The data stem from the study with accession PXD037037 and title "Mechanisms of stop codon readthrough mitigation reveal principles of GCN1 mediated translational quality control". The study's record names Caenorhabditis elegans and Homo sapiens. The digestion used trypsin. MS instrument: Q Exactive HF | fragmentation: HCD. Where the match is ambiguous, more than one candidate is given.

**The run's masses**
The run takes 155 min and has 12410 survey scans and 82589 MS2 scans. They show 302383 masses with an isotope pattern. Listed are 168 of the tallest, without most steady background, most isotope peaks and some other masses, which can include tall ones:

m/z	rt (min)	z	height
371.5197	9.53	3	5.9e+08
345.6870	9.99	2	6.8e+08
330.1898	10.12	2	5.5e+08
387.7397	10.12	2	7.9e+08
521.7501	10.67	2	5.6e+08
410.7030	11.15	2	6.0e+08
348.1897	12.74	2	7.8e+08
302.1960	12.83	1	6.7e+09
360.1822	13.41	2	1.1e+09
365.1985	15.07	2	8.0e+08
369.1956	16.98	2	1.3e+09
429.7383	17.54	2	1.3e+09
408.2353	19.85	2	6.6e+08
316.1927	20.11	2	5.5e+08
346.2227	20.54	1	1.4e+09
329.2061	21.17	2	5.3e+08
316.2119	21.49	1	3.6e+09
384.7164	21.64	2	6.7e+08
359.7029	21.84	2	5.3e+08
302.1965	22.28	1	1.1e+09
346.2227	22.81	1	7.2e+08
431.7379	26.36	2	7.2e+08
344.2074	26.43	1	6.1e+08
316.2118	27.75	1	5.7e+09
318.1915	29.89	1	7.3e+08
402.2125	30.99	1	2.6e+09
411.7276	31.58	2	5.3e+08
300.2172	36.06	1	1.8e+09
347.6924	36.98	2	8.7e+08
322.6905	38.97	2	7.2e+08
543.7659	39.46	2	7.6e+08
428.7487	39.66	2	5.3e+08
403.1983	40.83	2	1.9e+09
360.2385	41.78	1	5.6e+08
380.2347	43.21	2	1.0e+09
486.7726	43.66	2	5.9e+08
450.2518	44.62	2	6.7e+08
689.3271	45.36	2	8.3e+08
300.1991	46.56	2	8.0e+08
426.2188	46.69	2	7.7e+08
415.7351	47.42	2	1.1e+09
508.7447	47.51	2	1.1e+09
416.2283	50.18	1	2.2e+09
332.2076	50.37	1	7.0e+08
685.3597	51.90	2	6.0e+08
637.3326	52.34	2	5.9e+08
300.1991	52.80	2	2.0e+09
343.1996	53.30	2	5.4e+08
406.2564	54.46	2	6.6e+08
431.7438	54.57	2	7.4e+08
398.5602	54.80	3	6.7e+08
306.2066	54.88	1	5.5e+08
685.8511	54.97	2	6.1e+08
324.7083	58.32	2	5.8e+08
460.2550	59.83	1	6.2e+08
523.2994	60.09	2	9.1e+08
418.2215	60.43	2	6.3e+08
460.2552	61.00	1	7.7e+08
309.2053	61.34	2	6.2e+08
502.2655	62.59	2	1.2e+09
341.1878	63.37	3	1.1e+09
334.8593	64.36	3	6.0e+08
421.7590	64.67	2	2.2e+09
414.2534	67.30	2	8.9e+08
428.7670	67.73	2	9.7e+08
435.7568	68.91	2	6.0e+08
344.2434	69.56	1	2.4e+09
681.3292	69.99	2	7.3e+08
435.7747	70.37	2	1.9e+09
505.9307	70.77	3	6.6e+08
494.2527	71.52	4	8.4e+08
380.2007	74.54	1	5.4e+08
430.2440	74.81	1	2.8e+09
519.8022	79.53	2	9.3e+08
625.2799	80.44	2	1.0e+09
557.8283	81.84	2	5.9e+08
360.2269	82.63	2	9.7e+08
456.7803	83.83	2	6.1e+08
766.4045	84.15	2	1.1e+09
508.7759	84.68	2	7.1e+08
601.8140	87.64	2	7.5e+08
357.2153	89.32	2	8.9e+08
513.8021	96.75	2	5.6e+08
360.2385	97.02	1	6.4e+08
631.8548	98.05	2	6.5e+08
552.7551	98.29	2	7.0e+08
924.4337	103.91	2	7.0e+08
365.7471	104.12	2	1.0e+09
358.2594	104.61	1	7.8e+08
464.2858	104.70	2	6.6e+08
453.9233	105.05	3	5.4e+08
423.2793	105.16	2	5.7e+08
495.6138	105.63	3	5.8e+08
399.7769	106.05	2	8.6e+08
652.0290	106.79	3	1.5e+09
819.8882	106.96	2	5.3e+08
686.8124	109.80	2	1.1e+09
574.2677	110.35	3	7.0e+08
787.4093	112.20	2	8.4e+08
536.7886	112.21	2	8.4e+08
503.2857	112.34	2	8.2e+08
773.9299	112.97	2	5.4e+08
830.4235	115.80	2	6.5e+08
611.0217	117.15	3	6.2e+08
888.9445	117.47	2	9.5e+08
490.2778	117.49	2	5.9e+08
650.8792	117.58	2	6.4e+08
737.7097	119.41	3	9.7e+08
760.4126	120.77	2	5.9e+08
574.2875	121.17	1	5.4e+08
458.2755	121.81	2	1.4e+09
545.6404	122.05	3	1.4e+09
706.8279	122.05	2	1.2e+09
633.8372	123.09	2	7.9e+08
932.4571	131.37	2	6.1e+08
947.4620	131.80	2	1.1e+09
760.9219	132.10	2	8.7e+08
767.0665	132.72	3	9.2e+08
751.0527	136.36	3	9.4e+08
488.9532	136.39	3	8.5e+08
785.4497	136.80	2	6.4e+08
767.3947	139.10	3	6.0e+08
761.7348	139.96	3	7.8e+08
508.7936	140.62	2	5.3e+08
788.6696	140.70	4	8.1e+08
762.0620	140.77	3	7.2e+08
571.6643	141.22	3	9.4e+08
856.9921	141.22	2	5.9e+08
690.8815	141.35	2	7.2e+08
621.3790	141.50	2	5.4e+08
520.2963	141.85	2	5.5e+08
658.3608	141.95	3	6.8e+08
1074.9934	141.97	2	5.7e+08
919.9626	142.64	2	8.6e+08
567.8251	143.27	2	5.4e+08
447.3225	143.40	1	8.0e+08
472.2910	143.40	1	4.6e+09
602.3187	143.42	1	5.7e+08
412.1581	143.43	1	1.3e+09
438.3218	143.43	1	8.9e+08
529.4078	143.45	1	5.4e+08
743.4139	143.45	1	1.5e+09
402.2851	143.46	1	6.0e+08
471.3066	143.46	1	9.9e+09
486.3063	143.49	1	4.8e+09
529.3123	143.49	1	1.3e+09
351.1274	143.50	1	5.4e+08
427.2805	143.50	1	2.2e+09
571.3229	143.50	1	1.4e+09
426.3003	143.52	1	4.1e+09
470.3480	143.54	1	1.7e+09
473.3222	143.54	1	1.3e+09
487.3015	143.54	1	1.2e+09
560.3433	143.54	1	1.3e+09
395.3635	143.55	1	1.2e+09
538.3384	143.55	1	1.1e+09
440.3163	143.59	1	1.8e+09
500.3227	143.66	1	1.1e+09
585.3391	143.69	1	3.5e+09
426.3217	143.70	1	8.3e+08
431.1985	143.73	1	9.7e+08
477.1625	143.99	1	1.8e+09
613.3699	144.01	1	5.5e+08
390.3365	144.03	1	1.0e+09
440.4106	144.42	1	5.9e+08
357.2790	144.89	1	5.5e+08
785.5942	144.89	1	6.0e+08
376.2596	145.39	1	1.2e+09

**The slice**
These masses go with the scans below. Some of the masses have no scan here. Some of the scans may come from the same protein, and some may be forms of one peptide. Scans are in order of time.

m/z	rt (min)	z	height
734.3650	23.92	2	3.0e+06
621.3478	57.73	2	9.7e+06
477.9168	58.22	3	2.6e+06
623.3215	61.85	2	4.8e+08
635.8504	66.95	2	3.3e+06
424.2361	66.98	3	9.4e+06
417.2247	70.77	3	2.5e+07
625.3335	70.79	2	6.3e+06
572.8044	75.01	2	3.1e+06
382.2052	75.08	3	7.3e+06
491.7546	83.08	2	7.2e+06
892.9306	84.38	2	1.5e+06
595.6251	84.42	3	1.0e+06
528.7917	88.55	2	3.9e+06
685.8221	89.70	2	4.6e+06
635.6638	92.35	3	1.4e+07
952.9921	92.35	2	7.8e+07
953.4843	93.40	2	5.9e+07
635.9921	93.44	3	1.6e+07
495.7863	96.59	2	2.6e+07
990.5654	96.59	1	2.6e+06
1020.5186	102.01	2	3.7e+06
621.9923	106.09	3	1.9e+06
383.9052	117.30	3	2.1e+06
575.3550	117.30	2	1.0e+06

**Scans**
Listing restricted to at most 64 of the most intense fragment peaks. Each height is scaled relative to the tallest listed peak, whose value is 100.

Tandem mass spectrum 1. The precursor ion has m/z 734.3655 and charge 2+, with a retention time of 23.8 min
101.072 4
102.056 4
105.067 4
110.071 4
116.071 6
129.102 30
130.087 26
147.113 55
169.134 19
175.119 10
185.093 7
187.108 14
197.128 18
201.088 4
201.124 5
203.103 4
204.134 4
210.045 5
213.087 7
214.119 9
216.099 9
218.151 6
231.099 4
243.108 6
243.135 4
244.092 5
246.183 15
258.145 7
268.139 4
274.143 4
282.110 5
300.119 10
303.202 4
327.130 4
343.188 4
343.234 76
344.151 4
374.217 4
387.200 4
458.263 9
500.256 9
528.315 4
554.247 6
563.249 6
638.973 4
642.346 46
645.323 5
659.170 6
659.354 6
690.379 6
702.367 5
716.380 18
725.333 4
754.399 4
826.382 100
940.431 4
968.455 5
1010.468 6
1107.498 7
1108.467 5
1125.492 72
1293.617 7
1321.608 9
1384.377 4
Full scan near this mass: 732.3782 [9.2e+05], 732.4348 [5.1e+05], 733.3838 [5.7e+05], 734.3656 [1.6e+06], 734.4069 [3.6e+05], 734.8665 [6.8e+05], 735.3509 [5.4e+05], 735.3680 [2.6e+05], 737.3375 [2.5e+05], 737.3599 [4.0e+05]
Fragment ions:
101.072 → Q immonium
129.102 → y1-18
130.087 → y1-17
147.113 → y1
169.134 → internal PV-28
185.093 → internal PS
197.128 → internal PV
213.087 → internal DP
216.099 → b2
246.183 → y2
282.110 → internal DPS-18
300.119 → internal DPS
327.130 → b3-17
343.234 → y3
344.151 → b3
458.263 → y4
500.256 → b4
554.247 → b10-18^2+
563.249 → b10^2+
642.346 → y6
826.382 → b7
968.455 → y9
1010.468 → b9
1107.498 → b10-18
1108.467 → b10-17
1125.492 → b10
1293.617 → a12
1321.608 → b12
Best match: SQQRPNDPSDPVK (99%)
From: EGF-like domain-containing protein (kola-2, Q21850)

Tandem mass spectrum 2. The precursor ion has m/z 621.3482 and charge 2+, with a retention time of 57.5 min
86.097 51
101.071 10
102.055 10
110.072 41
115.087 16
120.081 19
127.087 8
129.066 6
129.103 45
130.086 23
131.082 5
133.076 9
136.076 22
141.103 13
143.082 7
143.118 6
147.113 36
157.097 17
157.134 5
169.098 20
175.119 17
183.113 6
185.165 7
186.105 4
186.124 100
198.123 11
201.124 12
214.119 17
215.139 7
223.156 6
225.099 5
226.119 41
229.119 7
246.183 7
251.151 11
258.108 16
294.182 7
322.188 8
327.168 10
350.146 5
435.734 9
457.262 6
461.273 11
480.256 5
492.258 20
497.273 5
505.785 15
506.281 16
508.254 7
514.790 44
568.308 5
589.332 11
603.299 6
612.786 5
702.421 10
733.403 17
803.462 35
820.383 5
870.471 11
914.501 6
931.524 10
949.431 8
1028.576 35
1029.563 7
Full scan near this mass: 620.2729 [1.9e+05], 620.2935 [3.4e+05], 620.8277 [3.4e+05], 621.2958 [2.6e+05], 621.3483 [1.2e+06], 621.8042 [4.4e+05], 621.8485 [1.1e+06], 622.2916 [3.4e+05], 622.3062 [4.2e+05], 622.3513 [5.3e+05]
Fragment ions:
86.097 → L/I immonium
101.071 → Q immonium
129.103 → y1-18
130.086 → y1-17
147.113 → y1
186.124 → a2
198.123 → internal PQ-28
214.119 → b2
215.139 → internal TL
226.119 → internal PQ
246.183 → y2
327.168 → internal PQT
457.262 → y8-18^2+
461.273 → y4
505.785 → y9-18^2+
506.281 → y9-17^2+
514.790 → y9^2+
568.308 → internal PQTLQ
589.332 → y5
702.421 → y6
803.462 → y7
914.501 → y8-17
931.524 → y8
1028.576 → y9
Best match: NVPQTLQSQVK (99%)
From: Putative metalloproteinase inhibitor tag-225 (tag-225, Q21265)

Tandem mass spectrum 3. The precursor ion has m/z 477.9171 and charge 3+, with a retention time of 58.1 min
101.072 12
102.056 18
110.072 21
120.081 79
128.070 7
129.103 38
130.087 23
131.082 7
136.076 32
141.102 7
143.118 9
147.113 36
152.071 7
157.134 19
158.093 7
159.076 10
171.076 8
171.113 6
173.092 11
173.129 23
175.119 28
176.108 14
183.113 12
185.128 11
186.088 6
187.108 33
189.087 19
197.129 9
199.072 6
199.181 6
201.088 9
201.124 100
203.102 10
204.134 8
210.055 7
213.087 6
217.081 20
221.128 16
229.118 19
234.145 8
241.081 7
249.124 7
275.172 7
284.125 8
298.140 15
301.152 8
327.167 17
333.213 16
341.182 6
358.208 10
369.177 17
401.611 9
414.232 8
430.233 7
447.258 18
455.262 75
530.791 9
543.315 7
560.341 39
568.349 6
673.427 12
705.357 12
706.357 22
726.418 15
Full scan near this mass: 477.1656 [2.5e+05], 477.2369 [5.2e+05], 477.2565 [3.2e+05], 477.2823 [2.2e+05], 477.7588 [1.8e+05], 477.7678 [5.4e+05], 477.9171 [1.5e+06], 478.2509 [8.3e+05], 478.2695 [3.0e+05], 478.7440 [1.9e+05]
Fragment ions:
102.056 → E immonium
129.103 → y1-18
130.087 → y1-17
147.113 → y1
173.129 → a2
183.113 → b2-18
201.124 → b2
333.213 → y2
414.232 → internal LNK(cm)
430.233 → y3-17
447.258 → y3
543.315 → y4-17
560.341 → y4
673.427 → y5
Best match: LSEEDNAILNK(cm)K (75%)
From: Small ribosomal subunit protein eS8 (rps-8, P48156), if the peptide is right

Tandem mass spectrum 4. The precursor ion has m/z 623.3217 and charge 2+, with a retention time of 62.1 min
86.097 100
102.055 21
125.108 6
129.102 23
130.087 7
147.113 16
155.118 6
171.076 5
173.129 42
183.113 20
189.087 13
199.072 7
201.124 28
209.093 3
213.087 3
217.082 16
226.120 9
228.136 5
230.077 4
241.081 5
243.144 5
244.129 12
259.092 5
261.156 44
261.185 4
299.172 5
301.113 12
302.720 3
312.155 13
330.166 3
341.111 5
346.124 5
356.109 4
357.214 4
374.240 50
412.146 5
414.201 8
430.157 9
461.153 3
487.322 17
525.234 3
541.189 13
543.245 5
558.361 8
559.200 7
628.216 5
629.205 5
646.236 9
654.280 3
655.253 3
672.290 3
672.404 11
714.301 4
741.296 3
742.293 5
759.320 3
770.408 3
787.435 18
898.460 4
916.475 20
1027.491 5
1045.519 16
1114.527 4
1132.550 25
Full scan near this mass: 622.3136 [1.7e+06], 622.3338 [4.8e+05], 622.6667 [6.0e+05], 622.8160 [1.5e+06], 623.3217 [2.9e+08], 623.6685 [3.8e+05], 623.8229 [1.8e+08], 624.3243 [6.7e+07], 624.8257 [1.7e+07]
Fragment ions:
86.097 → L/I immonium
102.055 → E immonium
129.102 → y1-18
130.087 → y1-17
147.113 → y1
173.129 → a2
183.113 → b2-18
189.087 → internal SE-28
199.072 → internal SE-18
201.124 → b2
217.082 → internal SE
228.136 → internal LN
230.077 → internal DN
241.081 → internal EE-18
243.144 → y2-18
244.129 → y2-17
259.092 → internal EE
261.156 → y2
299.172 → internal NAI
301.113 → internal DNA
312.155 → b3-18
330.166 → b3
346.124 → internal SEE
357.214 → y3-17
374.240 → y3
414.201 → internal DNAI
430.157 → internal EDNA
461.153 → internal SEED
487.322 → y4
558.361 → y5
672.404 → y6
742.293 → b7-17
759.320 → b7
770.408 → y7-17
787.435 → y7
898.460 → y8-18
916.475 → y8
1045.519 → y9
1132.550 → y10
Best match: LSEEDNAILNK (99%)
From: Small ribosomal subunit protein eS8 (rps-8, P48156)

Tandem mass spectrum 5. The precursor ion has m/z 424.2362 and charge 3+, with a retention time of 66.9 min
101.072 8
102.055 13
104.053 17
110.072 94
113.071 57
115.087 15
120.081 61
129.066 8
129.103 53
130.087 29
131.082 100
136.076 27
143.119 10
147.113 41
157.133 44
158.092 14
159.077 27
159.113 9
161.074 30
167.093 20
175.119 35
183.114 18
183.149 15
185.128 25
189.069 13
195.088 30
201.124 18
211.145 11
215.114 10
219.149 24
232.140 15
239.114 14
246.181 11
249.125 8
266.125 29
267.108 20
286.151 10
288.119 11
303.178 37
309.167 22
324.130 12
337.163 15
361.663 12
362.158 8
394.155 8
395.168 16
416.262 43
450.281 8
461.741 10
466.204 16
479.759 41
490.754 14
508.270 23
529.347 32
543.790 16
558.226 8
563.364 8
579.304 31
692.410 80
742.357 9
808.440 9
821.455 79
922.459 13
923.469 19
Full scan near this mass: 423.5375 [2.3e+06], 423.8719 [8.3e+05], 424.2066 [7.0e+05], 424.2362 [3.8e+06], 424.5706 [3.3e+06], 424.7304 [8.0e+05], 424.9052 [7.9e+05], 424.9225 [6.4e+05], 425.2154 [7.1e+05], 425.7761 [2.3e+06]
Fragment ions:
101.072 → internal AG-28
102.055 → E immonium
110.072 → H immonium
129.066 → internal AG
136.076 → Y immonium
157.133 → a2
158.092 → y1-17
167.093 → internal GH-28
175.119 → y1
185.128 → b2
195.088 → internal GH
215.114 → y2-17
232.140 → y2
239.114 → internal HE-28
266.125 → internal AGH
267.108 → internal HE
286.151 → y3-17
303.178 → y3
324.130 → internal GHE
337.163 → internal AAGH
395.168 → internal AGHE
416.262 → y4
479.759 → y8^2+
508.270 → y9^2+
529.347 → y5
543.790 → y10^2+
579.304 → y11^2+
692.410 → y6
742.357 → b7
821.455 → y7
Best match: IAAGHEYLLAGR (99%)
From: Putative metalloproteinase inhibitor tag-225 (tag-225, Q21265)

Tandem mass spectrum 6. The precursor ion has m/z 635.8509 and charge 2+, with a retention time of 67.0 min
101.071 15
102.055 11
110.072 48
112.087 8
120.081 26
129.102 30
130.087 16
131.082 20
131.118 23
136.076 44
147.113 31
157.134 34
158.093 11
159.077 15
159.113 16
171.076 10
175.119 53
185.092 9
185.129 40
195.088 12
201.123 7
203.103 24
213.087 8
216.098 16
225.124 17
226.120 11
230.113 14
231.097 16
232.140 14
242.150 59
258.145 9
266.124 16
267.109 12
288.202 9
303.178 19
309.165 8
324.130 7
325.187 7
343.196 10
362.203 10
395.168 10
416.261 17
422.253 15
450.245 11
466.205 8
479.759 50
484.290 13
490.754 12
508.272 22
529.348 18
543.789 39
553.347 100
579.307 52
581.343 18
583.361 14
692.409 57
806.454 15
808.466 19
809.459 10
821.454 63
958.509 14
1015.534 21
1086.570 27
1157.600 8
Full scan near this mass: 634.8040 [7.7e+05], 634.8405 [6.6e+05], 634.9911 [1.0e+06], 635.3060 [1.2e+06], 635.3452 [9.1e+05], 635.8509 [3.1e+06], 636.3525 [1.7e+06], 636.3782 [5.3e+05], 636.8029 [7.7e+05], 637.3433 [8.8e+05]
The same neutral mass as scan 5, in a different charge state and at about the same time. Shared peaks include that scan's y4, y5, y6, y7, y8^2+, y9^2+, y10^2+ and y11^2+.
Fragment ions:
102.055 → E immonium
110.072 → H immonium
112.087 → R-17 immonium
136.076 → Y immonium
157.134 → a2
158.093 → y1-17
175.119 → y1
185.129 → b2
195.088 → internal GH
232.140 → y2
242.150 → internal LAG
266.124 → internal AGH
267.109 → internal HE
303.178 → y3
324.130 → internal GHE
395.168 → internal AGHE
416.261 → y4
422.253 → a5
450.245 → b5
479.759 → y8^2+
508.272 → y9^2+
529.348 → y5
543.789 → y10^2+
579.307 → y11^2+
692.409 → y6
821.454 → y7
958.509 → y8
1015.534 → y9
1086.570 → y10
1157.600 → y11
Best match: IAAGHEYLLAGR (99%)
From: Putative metalloproteinase inhibitor tag-225 (tag-225, Q21265)

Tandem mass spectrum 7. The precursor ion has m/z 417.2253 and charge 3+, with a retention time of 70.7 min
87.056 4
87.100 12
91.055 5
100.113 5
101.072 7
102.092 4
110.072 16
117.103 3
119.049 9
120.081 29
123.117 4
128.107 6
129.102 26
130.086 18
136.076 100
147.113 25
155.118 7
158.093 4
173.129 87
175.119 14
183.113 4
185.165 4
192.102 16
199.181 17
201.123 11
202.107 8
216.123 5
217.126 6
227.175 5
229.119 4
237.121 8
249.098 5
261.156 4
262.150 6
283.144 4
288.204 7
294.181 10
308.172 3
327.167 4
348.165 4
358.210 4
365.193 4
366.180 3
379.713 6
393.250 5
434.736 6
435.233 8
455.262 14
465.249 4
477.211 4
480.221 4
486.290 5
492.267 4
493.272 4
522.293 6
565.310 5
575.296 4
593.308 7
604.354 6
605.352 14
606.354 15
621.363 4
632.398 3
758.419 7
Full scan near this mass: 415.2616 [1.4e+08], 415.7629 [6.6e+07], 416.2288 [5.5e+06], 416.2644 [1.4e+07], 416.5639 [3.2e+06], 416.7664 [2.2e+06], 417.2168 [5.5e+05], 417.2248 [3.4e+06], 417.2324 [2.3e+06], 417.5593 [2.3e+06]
Fragment ions:
101.072 → Q immonium
110.072 → H immonium
120.081 → F immonium
129.102 → y1-18
130.086 → y1-17
136.076 → Y immonium
147.113 → y1
237.121 → a2
294.181 → y2
348.165 → internal HVE-18
365.193 → internal VQH
366.180 → internal HVE
379.713 → y6^2+
393.250 → y3
434.736 → y7-18^2+
435.233 → y7-17^2+
465.249 → internal HVEV
493.272 → y8^2+
522.293 → y4
621.363 → y5
758.419 → y6
Best match: YTVQHVEVFK (99%)
From: Putative metalloproteinase inhibitor tag-225 (tag-225, Q21265)

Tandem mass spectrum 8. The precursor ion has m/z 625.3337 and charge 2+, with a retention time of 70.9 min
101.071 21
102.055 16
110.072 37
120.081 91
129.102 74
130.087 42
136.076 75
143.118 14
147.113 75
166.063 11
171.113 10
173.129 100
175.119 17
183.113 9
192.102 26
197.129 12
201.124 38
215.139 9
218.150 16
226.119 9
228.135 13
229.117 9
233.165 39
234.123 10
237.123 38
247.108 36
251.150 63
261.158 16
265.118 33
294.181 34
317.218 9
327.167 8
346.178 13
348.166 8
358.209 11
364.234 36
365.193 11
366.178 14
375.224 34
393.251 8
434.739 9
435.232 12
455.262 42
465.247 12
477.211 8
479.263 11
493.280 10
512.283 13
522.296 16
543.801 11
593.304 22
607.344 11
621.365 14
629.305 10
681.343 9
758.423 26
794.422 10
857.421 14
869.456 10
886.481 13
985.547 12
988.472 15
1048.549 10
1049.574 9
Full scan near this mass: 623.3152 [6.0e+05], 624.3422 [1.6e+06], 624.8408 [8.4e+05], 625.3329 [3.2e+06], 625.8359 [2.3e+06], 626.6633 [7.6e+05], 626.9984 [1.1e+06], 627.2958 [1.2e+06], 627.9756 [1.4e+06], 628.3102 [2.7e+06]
Same neutral mass as scan 7, at another charge and at about the same time. Recurring here: that scan's y1, y2, y3, y4, y5, y6 and y8^2+.
Fragment ions:
101.071 → Q immonium
102.055 → E immonium
110.072 → H immonium
120.081 → F immonium
129.102 → y1-18
130.087 → y1-17
136.076 → Y immonium
147.113 → y1
173.129 → internal TV-28
183.113 → internal TV-18
201.124 → internal TV
228.135 → internal VQ
229.117 → internal VE
237.123 → a2
247.108 → b2-18
265.118 → b2
294.181 → y2
346.178 → b3-18
348.166 → internal HVE-18
365.193 → internal VQH
366.178 → internal HVE
393.251 → y3
434.739 → y7-18^2+
435.232 → y7-17^2+
465.247 → internal HVEV
493.280 → y8^2+
522.296 → y4
543.801 → y9^2+
621.365 → y5
629.305 → b5
758.423 → y6
857.421 → b7
869.456 → y7-17
886.481 → y7
985.547 → y8
Best match: YTVQHVEVFK (99%)
From: Putative metalloproteinase inhibitor tag-225 (tag-225, Q21265)

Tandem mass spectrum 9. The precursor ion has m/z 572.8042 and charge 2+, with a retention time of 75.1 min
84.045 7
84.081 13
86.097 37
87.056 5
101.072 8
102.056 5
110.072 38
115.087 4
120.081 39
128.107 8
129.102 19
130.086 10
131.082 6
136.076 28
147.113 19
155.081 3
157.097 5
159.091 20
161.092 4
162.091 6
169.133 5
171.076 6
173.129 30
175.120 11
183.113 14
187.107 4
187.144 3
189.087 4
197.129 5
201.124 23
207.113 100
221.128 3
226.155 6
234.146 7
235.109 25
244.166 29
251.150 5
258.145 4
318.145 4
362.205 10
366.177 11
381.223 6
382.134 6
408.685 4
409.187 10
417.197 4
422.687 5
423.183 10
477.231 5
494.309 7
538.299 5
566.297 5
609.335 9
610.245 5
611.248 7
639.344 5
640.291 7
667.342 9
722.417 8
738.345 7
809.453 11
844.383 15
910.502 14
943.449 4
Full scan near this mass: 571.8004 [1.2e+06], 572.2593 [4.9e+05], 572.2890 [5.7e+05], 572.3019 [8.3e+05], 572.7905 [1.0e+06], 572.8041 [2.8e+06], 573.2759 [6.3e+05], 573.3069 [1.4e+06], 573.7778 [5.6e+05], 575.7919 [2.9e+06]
Fragment ions:
84.081 → K-17 immonium
86.097 → L/I immonium
110.072 → H immonium
120.081 → F immonium
129.102 → y1-18
130.086 → y1-17
147.113 → y1
161.092 → internal TS-28
171.076 → internal TS-18
173.129 → internal SI-28
183.113 → internal SI-18
189.087 → internal TS
201.124 → internal SI
207.113 → a2
226.155 → y2-18
235.109 → b2
244.166 → y2
251.150 → internal LH
318.145 → b3-18
366.177 → internal DLH
381.223 → y3
417.197 → internal TSID
423.183 → b4
494.309 → y4
609.335 → y5
722.417 → y6
809.453 → y7
910.502 → y8
Best match: SFTSIDLHPK (99%)
From: Ribosome biogenesis protein WDR12 homolog (wdr-12, P91343)

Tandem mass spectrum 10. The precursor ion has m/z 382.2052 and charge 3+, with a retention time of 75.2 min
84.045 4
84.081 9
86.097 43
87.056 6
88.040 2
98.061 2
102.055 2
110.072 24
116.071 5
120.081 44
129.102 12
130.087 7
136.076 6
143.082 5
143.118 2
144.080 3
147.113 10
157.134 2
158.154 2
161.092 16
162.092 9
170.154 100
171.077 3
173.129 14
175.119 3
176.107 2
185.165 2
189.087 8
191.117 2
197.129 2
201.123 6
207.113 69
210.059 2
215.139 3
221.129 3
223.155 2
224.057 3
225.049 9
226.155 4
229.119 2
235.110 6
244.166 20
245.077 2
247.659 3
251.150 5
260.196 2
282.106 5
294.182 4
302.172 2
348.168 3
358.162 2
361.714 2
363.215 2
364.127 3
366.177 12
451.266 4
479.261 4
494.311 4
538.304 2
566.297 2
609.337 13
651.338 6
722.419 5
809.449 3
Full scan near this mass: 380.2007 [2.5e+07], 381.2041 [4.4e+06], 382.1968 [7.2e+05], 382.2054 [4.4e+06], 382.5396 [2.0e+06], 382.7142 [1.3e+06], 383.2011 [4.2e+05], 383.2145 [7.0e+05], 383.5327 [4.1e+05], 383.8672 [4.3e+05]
Same neutral mass as scan 9, in a different charge state and at about the same time. Shared peaks include scan 9's b2, y1, y2, y4, y5, y6 and y7.
Fragment ions:
84.081 → K-17 immonium
86.097 → L/I immonium
88.040 → D immonium
110.072 → H immonium
120.081 → F immonium
129.102 → y1-18
130.087 → y1-17
147.113 → y1
161.092 → internal TS-28
171.077 → internal TS-18
173.129 → internal SI-28
189.087 → internal TS
191.117 → y3^2+
201.123 → internal SI
207.113 → a2
223.155 → internal LH-28
226.155 → y2-18
229.119 → internal ID
235.110 → b2
244.166 → y2
247.659 → y4^2+
251.150 → internal LH
302.172 → internal TSI
361.714 → y6^2+
363.215 → y3-18
366.177 → internal DLH
479.261 → internal IDLH
494.311 → y4
609.337 → y5
722.419 → y6
809.449 → y7
Best match: SFTSIDLHPK (99%)
From: Ribosome biogenesis protein WDR12 homolog (wdr-12, P91343)

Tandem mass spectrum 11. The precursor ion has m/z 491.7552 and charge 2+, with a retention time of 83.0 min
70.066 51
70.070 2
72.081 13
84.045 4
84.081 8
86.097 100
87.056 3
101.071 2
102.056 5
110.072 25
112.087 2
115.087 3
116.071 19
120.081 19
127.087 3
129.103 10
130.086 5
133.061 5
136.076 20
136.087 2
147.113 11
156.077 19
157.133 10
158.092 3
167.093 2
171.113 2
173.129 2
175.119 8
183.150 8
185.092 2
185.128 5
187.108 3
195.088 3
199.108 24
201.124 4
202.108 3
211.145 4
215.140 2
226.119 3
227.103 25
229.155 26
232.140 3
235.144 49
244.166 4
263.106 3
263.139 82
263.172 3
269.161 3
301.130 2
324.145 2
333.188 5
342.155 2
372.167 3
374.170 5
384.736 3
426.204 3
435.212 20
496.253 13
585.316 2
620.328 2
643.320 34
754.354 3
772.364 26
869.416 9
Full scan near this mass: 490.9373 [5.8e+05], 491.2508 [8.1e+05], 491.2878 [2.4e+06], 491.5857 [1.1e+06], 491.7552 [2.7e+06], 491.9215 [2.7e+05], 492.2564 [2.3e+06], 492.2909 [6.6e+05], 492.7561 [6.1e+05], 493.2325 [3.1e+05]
Fragment ions:
70.066 → P immonium
84.045 → E-18 immonium
86.097 → L/I immonium
102.056 → E immonium
112.087 → R-17 immonium
120.081 → F immonium
136.076 → Y immonium
158.092 → y1-17
175.119 → y1
183.150 → a2
199.108 → internal PE-28
211.145 → b2
227.103 → internal PE
232.140 → y2
333.188 → y3
374.170 → internal PEF
426.204 → y7-18^2+
435.212 → y7^2+
496.253 → y4
643.320 → y5
754.354 → y6-18
772.364 → y6
869.416 → y7
Best match: LPEFYTGR (99%)
From: EGF-like domain-containing protein (kola-2, Q21850)

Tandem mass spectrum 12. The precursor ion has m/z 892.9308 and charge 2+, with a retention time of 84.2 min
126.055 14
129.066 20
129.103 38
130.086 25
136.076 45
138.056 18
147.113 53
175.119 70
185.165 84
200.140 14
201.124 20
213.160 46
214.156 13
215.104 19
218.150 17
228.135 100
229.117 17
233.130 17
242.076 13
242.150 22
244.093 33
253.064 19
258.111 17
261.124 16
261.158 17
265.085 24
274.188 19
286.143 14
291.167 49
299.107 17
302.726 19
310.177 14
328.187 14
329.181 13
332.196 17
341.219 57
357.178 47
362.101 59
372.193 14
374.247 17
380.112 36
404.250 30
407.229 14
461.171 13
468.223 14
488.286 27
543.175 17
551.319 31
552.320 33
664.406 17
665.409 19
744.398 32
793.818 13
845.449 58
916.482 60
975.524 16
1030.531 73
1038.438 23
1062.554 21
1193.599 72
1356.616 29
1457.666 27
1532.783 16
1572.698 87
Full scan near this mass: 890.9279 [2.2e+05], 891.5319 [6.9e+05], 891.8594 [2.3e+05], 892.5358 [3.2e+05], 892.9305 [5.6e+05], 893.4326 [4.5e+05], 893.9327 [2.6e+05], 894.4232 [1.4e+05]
Fragment ions:
136.076 → Y immonium
175.119 → y1
185.165 → a2
213.160 → b2
274.188 → y2
310.177 → b3-18
328.187 → b3
357.178 → internal NEL
362.101 → internal DTM(diox)-18
380.112 → internal DTM(diox)
543.175 → internal DTM(diox)Y
744.398 → y6
845.449 → y7
916.482 → y8
1030.531 → y9
1193.599 → y10
1356.616 → y11
1457.666 → y12
1572.698 → y13
Best match: IVDTM(diox)YNATNNELVR (90%)
From: Small ribosomal subunit protein eS8 (rps-8, P48156)

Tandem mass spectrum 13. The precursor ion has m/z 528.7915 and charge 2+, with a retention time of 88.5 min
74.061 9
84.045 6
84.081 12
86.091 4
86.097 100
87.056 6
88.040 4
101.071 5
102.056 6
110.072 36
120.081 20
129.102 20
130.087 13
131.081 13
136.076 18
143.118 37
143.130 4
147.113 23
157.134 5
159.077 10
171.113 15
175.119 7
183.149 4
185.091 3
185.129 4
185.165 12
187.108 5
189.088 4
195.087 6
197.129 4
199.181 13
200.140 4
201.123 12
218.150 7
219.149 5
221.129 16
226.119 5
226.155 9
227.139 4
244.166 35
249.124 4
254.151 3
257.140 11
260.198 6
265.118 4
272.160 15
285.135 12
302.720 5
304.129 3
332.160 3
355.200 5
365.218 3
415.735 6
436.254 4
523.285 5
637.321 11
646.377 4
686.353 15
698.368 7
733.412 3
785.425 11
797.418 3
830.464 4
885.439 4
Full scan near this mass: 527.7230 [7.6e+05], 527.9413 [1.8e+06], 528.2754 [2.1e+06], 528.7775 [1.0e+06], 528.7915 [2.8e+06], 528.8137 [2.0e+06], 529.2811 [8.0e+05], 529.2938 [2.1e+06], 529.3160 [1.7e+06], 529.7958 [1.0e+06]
Fragment ions:
84.081 → K-17 immonium
86.097 → L/I immonium
120.081 → F immonium
129.102 → y1-18
130.087 → y1-17
131.081 → a2
136.076 → Y immonium
147.113 → y1
157.134 → internal AI-28
159.077 → b2
185.129 → internal AI
200.140 → y2-18
201.123 → y2-17
218.150 → y2
244.166 → a3
254.151 → b3-18
272.160 → b3
365.218 → y3
436.254 → y4
523.285 → y5
686.353 → y6
785.425 → y7
Best match: SAIVYSAFAK (99%)
From: EGF-like domain-containing protein (kola-2, Q21850)

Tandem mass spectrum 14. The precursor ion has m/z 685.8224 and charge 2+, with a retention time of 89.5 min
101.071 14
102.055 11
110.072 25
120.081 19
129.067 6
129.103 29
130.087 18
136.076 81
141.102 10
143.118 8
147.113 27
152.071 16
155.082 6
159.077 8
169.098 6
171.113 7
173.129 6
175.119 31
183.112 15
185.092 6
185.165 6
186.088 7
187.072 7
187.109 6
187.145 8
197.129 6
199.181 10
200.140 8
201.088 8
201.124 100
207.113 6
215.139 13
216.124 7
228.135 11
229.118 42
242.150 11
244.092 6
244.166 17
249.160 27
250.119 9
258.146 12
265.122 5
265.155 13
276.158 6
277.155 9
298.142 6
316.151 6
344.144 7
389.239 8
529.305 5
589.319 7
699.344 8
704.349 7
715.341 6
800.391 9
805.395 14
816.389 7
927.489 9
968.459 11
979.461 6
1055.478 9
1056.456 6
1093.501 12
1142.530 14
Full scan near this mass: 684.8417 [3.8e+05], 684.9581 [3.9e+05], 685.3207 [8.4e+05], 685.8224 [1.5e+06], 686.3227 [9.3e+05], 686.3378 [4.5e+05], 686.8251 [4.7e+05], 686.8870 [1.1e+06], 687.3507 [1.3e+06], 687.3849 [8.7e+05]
Fragment ions:
102.055 → E immonium
129.103 → y1-18
130.087 → y1-17
136.076 → Y immonium
147.113 → y1
159.077 → internal DA-28
187.072 → internal DA
201.088 → internal AE
201.124 → a2
229.118 → b2
258.146 → y2-18
276.158 → y2
298.142 → b3-18
316.151 → b3
389.239 → y3
589.319 → y5
704.349 → y6
805.395 → y7
968.459 → y8
1142.530 → y10
Best match: DLSSYTDAELEK (99%)
From: Boca/MESD chaperone for YWTD beta-propeller-EGF (bmy-1, Q8IG33)

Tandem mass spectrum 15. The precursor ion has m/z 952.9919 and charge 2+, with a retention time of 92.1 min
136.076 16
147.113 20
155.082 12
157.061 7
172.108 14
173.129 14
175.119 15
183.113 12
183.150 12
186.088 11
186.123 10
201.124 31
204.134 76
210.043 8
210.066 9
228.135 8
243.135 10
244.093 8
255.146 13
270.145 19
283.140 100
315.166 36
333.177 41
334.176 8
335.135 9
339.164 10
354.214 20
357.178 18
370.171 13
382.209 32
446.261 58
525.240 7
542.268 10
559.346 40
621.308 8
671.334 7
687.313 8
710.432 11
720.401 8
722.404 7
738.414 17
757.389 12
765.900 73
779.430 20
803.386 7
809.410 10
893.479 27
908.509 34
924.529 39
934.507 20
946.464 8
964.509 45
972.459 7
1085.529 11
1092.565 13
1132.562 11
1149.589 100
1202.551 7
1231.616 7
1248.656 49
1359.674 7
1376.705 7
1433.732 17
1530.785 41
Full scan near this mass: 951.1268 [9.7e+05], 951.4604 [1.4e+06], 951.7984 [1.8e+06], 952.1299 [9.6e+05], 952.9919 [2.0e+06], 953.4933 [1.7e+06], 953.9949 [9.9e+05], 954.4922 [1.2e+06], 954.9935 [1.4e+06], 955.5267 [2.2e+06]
Fragment ions:
136.076 → Y immonium
147.113 → y1
155.082 → internal PG
173.129 → a2
183.113 → b2-18
186.088 → internal GQ
186.123 → y2-18
201.124 → b2
204.134 → y2
228.135 → internal QV
243.135 → internal LE
270.145 → b3-18
283.140 → internal PGQ
315.166 → y3-18
333.177 → y3
334.176 → internal GYI
335.135 → internal NGY
357.178 → b4-18
370.171 → internal SPGQ
382.209 → internal PGQV
446.261 → y4
559.346 → y5
722.404 → y6
757.389 → y15-17^2+
765.900 → y15^2+
779.430 → y7
809.410 → y16^2+
893.479 → y8
964.509 → y9
1092.565 → y10
1132.562 → y11-17
1149.589 → y11
1231.616 → y12-17
1248.656 → y12
1359.674 → y13-17
1376.705 → y13
1433.732 → y14
1530.785 → y15
Best match: ISSSPGQVGQANGYILEGK (99%)
From: Small ribosomal subunit protein eS8 (rps-8, P48156)

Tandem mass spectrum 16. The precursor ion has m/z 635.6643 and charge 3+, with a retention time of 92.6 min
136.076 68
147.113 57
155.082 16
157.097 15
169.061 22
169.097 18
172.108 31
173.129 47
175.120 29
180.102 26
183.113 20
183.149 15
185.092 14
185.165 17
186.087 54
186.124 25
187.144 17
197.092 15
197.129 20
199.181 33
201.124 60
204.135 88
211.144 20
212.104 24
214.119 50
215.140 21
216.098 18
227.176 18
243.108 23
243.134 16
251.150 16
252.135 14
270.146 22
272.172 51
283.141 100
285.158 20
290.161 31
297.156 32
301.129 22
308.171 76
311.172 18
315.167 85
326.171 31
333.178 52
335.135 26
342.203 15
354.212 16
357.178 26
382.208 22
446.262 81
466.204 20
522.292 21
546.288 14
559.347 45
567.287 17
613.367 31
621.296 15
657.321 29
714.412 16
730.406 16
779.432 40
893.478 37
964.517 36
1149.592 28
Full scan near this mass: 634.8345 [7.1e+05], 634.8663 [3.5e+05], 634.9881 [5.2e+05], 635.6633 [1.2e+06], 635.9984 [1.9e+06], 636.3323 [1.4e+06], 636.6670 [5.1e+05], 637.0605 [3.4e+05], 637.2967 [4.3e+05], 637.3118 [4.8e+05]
The same neutral mass as scan 15, in a different charge state and at about the same time. Shared peaks include scan 15's y2, y3, y4, y5, y7, y8, y9 and y11.
Fragment ions:
136.076 → Y immonium
147.113 → y1
155.082 → internal PG
157.097 → internal VG
173.129 → a2
183.113 → b2-18
185.092 → internal SP
186.087 → internal GQ
186.124 → y2-18
199.181 → internal IL-28
201.124 → b2
204.135 → y2
215.140 → internal LE-28
227.176 → internal IL
243.108 → internal ANG
243.134 → internal LE
270.146 → b3-18
283.141 → internal PGQ
285.158 → internal GQV
315.167 → y3-18
333.178 → y3
335.135 → internal NGY
357.178 → b4-18
382.208 → internal PGQV
446.262 → y4
559.347 → y5
567.287 → internal PGQVGQ
657.321 → b7
779.432 → y7
893.478 → y8
964.517 → y9
1149.592 → y11
Best match: ISSSPGQVGQANGYILEGK (99%)
From: Small ribosomal subunit protein eS8 (rps-8, P48156)

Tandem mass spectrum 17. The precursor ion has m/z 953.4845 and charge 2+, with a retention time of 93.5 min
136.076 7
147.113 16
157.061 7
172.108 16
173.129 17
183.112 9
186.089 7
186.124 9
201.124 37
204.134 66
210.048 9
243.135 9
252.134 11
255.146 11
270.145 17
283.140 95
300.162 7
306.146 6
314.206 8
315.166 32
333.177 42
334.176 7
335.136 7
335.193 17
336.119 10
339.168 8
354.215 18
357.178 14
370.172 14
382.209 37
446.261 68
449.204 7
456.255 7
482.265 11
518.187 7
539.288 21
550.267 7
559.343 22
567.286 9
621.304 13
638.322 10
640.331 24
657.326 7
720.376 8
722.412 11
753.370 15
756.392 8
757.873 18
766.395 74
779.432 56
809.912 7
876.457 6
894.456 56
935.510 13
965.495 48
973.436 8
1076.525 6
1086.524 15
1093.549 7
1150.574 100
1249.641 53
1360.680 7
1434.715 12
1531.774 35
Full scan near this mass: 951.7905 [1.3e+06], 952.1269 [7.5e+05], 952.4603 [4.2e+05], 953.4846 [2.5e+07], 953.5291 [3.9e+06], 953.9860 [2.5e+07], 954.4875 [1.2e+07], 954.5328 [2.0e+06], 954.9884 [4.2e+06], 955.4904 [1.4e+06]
Against scan 16, this peptide measures about 0.98 Da heavier. Recurring here: that scan's b2, b7, y1, y2, y3, y4, y5 and y7. Shifted by that mass: scan 16's y8 to 894.456, y9 to 965.495, y11 to 1150.574.
Fragment ions:
136.076 → Y immonium
147.113 → y1
173.129 → a2
183.112 → b2-18
186.089 → internal GQ
186.124 → y2-18
201.124 → b2
204.134 → y2
243.135 → internal LE
270.145 → b3-18
283.140 → internal PGQ
315.166 → y3-18
333.177 → y3
334.176 → internal GYI
336.119 → internal N(deam)GY
357.178 → b4-18
370.172 → internal SPGQ
382.209 → internal PGQV
446.261 → y4
449.204 → internal N(deam)GYI
559.343 → y5
567.286 → y11-17^2+
657.326 → b7
722.412 → y6
756.392 → b8
757.873 → y15-17^2+
766.395 → y15^2+
779.432 → y7
809.912 → y16^2+
876.457 → y8-18
894.456 → y8
965.495 → y9
1076.525 → y10-17
1093.549 → y10
1150.574 → y11
1249.641 → y12
1360.680 → y13-17
1434.715 → y14
1531.774 → y15
Best match: ISSSPGQVGQAN(deam)GYILEGK (99%)
From: Small ribosomal subunit protein eS8 (rps-8, P48156)

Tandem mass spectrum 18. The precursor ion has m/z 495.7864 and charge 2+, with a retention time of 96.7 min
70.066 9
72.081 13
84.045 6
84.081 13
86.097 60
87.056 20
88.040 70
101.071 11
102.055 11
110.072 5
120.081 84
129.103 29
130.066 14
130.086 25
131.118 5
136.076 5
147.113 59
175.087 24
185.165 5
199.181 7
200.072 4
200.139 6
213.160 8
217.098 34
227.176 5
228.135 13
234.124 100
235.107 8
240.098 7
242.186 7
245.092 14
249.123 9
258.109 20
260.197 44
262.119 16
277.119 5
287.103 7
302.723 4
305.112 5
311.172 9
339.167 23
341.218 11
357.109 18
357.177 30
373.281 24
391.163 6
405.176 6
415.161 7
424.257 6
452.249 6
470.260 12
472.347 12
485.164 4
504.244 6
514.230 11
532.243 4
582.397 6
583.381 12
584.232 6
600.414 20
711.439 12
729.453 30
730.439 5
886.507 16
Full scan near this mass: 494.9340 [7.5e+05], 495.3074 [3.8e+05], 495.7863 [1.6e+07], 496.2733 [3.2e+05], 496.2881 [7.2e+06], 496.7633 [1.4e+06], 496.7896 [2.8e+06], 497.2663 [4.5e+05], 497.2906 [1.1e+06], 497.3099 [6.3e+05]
Fragment ions:
84.045 → E-18 immonium
84.081 → K-17 immonium
86.097 → L/I immonium
87.056 → a1
102.055 → E immonium
120.081 → F immonium
129.103 → y1-18
130.086 → y1-17
147.113 → y1
199.181 → internal LL-28
200.139 → internal LN-28
227.176 → internal LL
228.135 → internal LN
234.124 → a2
242.186 → y2-18
245.092 → b2-17
249.123 → internal FE-28
260.197 → y2
262.119 → b2
277.119 → internal FE
339.167 → internal ELN-18
341.218 → internal LNL
357.177 → internal ELN
373.281 → y3
391.163 → b3
470.260 → internal ELNL
504.244 → b4
583.381 → y5-17
600.414 → y5
711.439 → y6-18
729.453 → y6
Best match: NFELNLLK (99%)
From: FANCM (Fanconi anemia complex component M) homolog (fncm-1, P91352)

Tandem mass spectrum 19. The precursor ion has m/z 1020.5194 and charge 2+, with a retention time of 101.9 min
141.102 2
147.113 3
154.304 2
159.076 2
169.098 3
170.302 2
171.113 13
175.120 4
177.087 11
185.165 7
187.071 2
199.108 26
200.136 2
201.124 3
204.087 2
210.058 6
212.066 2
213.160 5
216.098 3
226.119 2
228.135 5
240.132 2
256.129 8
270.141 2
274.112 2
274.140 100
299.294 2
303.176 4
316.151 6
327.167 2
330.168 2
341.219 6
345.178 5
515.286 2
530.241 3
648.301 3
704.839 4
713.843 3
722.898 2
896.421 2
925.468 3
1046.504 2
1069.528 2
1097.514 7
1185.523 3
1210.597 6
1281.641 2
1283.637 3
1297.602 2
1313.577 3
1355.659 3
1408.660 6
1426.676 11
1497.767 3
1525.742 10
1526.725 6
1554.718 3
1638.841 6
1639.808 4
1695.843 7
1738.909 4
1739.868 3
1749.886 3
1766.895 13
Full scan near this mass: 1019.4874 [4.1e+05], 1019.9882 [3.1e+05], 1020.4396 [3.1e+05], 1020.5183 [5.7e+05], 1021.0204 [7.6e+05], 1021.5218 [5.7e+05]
Fragment ions:
141.102 → internal AP-28
159.076 → y2-18
169.098 → internal AP
171.113 → internal LG
177.087 → y2
185.165 → a2
199.108 → internal PT
201.124 → internal LS
213.160 → b2
216.098 → internal QS
226.119 → internal GAP
228.135 → internal VQ
256.129 → y3-18
274.140 → y3
316.151 → internal SEV
327.167 → y4-18
330.168 → internal LSE
341.219 → b3
345.178 → y4
515.286 → y6
704.839 → b13-18^2+
713.843 → b13^2+
1069.528 → a10
1097.514 → b10
1210.597 → b11
1408.660 → b13-18
1426.676 → b13
1525.742 → b14
1638.841 → b15
1695.843 → b16
1738.909 → a17
1749.886 → b17-17
1766.895 → b17
Best match: IVQSTTNSEHLSEVLGAPTG (99%)
From: EGF-like domain-containing protein (kola-2, Q21850)

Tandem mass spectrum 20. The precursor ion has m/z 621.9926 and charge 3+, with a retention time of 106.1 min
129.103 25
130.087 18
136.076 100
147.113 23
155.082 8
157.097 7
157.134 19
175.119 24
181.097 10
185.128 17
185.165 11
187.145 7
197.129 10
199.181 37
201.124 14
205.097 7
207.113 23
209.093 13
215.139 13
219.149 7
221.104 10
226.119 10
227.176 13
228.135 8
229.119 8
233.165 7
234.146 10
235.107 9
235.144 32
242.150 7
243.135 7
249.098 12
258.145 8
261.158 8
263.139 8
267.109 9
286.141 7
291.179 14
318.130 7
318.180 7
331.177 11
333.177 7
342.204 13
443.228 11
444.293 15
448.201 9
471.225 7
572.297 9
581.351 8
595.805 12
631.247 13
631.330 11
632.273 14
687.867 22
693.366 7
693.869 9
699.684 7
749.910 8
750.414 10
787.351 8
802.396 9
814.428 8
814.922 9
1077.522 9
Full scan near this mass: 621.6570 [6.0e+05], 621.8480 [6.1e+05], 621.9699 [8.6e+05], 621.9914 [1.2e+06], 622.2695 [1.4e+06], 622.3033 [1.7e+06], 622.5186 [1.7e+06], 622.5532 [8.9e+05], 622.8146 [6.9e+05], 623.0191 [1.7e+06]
Fragment ions:
129.103 → y1-18
130.087 → y1-17
136.076 → Y immonium
147.113 → y1
209.093 → b2-18
234.146 → y2
471.225 → b4-18
572.297 → y5-18
595.805 → y10^2+
631.330 → y11^2+
687.867 → y12^2+
1077.522 → y9
Best match: EPYVLALSEDRDLQSK picked at isotope +1 (90%)
From: Probable ATP-dependent RNA helicase spindle-E (ythc-2, Q20644)

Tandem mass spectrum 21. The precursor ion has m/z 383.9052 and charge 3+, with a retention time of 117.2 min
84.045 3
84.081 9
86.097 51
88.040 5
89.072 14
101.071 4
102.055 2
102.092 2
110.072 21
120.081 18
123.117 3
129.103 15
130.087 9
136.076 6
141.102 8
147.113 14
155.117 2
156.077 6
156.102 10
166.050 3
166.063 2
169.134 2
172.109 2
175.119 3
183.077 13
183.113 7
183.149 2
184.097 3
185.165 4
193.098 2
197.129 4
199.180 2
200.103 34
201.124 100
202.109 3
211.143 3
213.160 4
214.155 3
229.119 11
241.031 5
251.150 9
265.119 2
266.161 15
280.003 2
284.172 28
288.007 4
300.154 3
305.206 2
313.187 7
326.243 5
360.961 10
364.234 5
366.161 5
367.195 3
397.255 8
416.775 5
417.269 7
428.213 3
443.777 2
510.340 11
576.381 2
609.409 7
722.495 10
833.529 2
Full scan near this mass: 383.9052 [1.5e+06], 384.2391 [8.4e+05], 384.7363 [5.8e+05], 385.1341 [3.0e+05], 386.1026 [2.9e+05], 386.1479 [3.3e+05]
Fragment ions:
84.045 → Q-17 immonium
84.081 → K-17 immonium
86.097 → L/I immonium
88.040 → a1
101.071 → Q immonium
110.072 → H immonium
129.103 → y1-18
130.087 → y1-17
147.113 → y1
172.109 → internal AQ-28
185.165 → internal LV-28
200.103 → internal AQ
201.124 → a2
213.160 → internal LV
229.119 → b2
251.150 → internal IH
266.161 → y2-18
284.172 → y2
300.154 → b3
305.206 → y5^2+
313.187 → internal IAQ
326.243 → internal LVL
364.234 → internal LIH
397.255 → y3
417.269 → y7-17^2+
428.213 → b4
510.340 → y4
609.409 → y5
722.495 → y6
833.529 → y7-17
Best match: DIAQLVLIHK (99%)
From: Tetratricopeptide repeat-containing protein trd-1 (trd-1, P41842)

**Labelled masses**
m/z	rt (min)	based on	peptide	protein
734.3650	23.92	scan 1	SQQRPNDPSDPVK	kola-2
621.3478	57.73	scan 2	NVPQTLQSQVK	tag-225
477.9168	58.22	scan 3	LSEEDNAILNK(cm)K (uncertain)	rps-8, if the peptide is right
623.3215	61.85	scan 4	LSEEDNAILNK	rps-8
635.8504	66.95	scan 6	IAAGHEYLLAGR	tag-225
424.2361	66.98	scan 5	IAAGHEYLLAGR	tag-225
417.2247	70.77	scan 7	YTVQHVEVFK	tag-225
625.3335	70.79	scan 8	YTVQHVEVFK	tag-225
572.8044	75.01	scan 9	SFTSIDLHPK	wdr-12
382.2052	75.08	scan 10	SFTSIDLHPK	wdr-12
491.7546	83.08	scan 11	LPEFYTGR	kola-2
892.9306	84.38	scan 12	IVDTM(diox)YNATNNELVR	rps-8
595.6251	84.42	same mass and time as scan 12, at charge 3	IVDTM(diox)YNATNNELVR	rps-8
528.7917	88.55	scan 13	SAIVYSAFAK	kola-2
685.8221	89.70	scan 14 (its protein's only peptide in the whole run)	DLSSYTDAELEK	bmy-1 (rests on one peptide)
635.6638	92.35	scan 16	ISSSPGQVGQANGYILEGK	rps-8
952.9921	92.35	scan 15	ISSSPGQVGQANGYILEGK	rps-8
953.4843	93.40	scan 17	ISSSPGQVGQAN(deam)GYILEGK	rps-8
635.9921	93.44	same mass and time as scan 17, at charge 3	ISSSPGQVGQAN(deam)GYILEGK	rps-8
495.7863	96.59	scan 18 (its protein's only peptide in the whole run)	NFELNLLK	fncm-1 (rests on one peptide)
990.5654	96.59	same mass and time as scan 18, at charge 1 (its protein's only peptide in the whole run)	NFELNLLK	fncm-1 (rests on one peptide)
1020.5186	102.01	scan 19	IVQSTTNSEHLSEVLGAPTG	kola-2
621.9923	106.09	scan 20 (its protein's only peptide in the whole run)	EPYVLALSEDRDLQSK picked at isotope +1	ythc-2 (rests on one peptide)
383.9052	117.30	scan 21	DIAQLVLIHK	trd-1
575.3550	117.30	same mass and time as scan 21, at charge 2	DIAQLVLIHK	trd-1

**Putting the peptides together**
- Scans 1, 11, 13 and 19: 4 peptides of EGF-like domain-containing protein (kola-2, Q21850). These scans cover residues 616-628, 1058-1077, 1658-1667 and 1769-1776 of its 1943 residues.
- Scans 2, 5, 6, 7 and 8: 3 peptides of Putative metalloproteinase inhibitor tag-225 (tag-225, Q21265). These scans cover residues 66-75, 100-111 and 144-154 of its 158 residues.
- Scans 4, 12, 15, 16 and 17: 3 peptides of Small ribosomal subunit protein eS8 (rps-8, P48156). These scans cover residues 78-92, 129-139 and 175-193 of its 208 residues. Scan 3 may belong here too.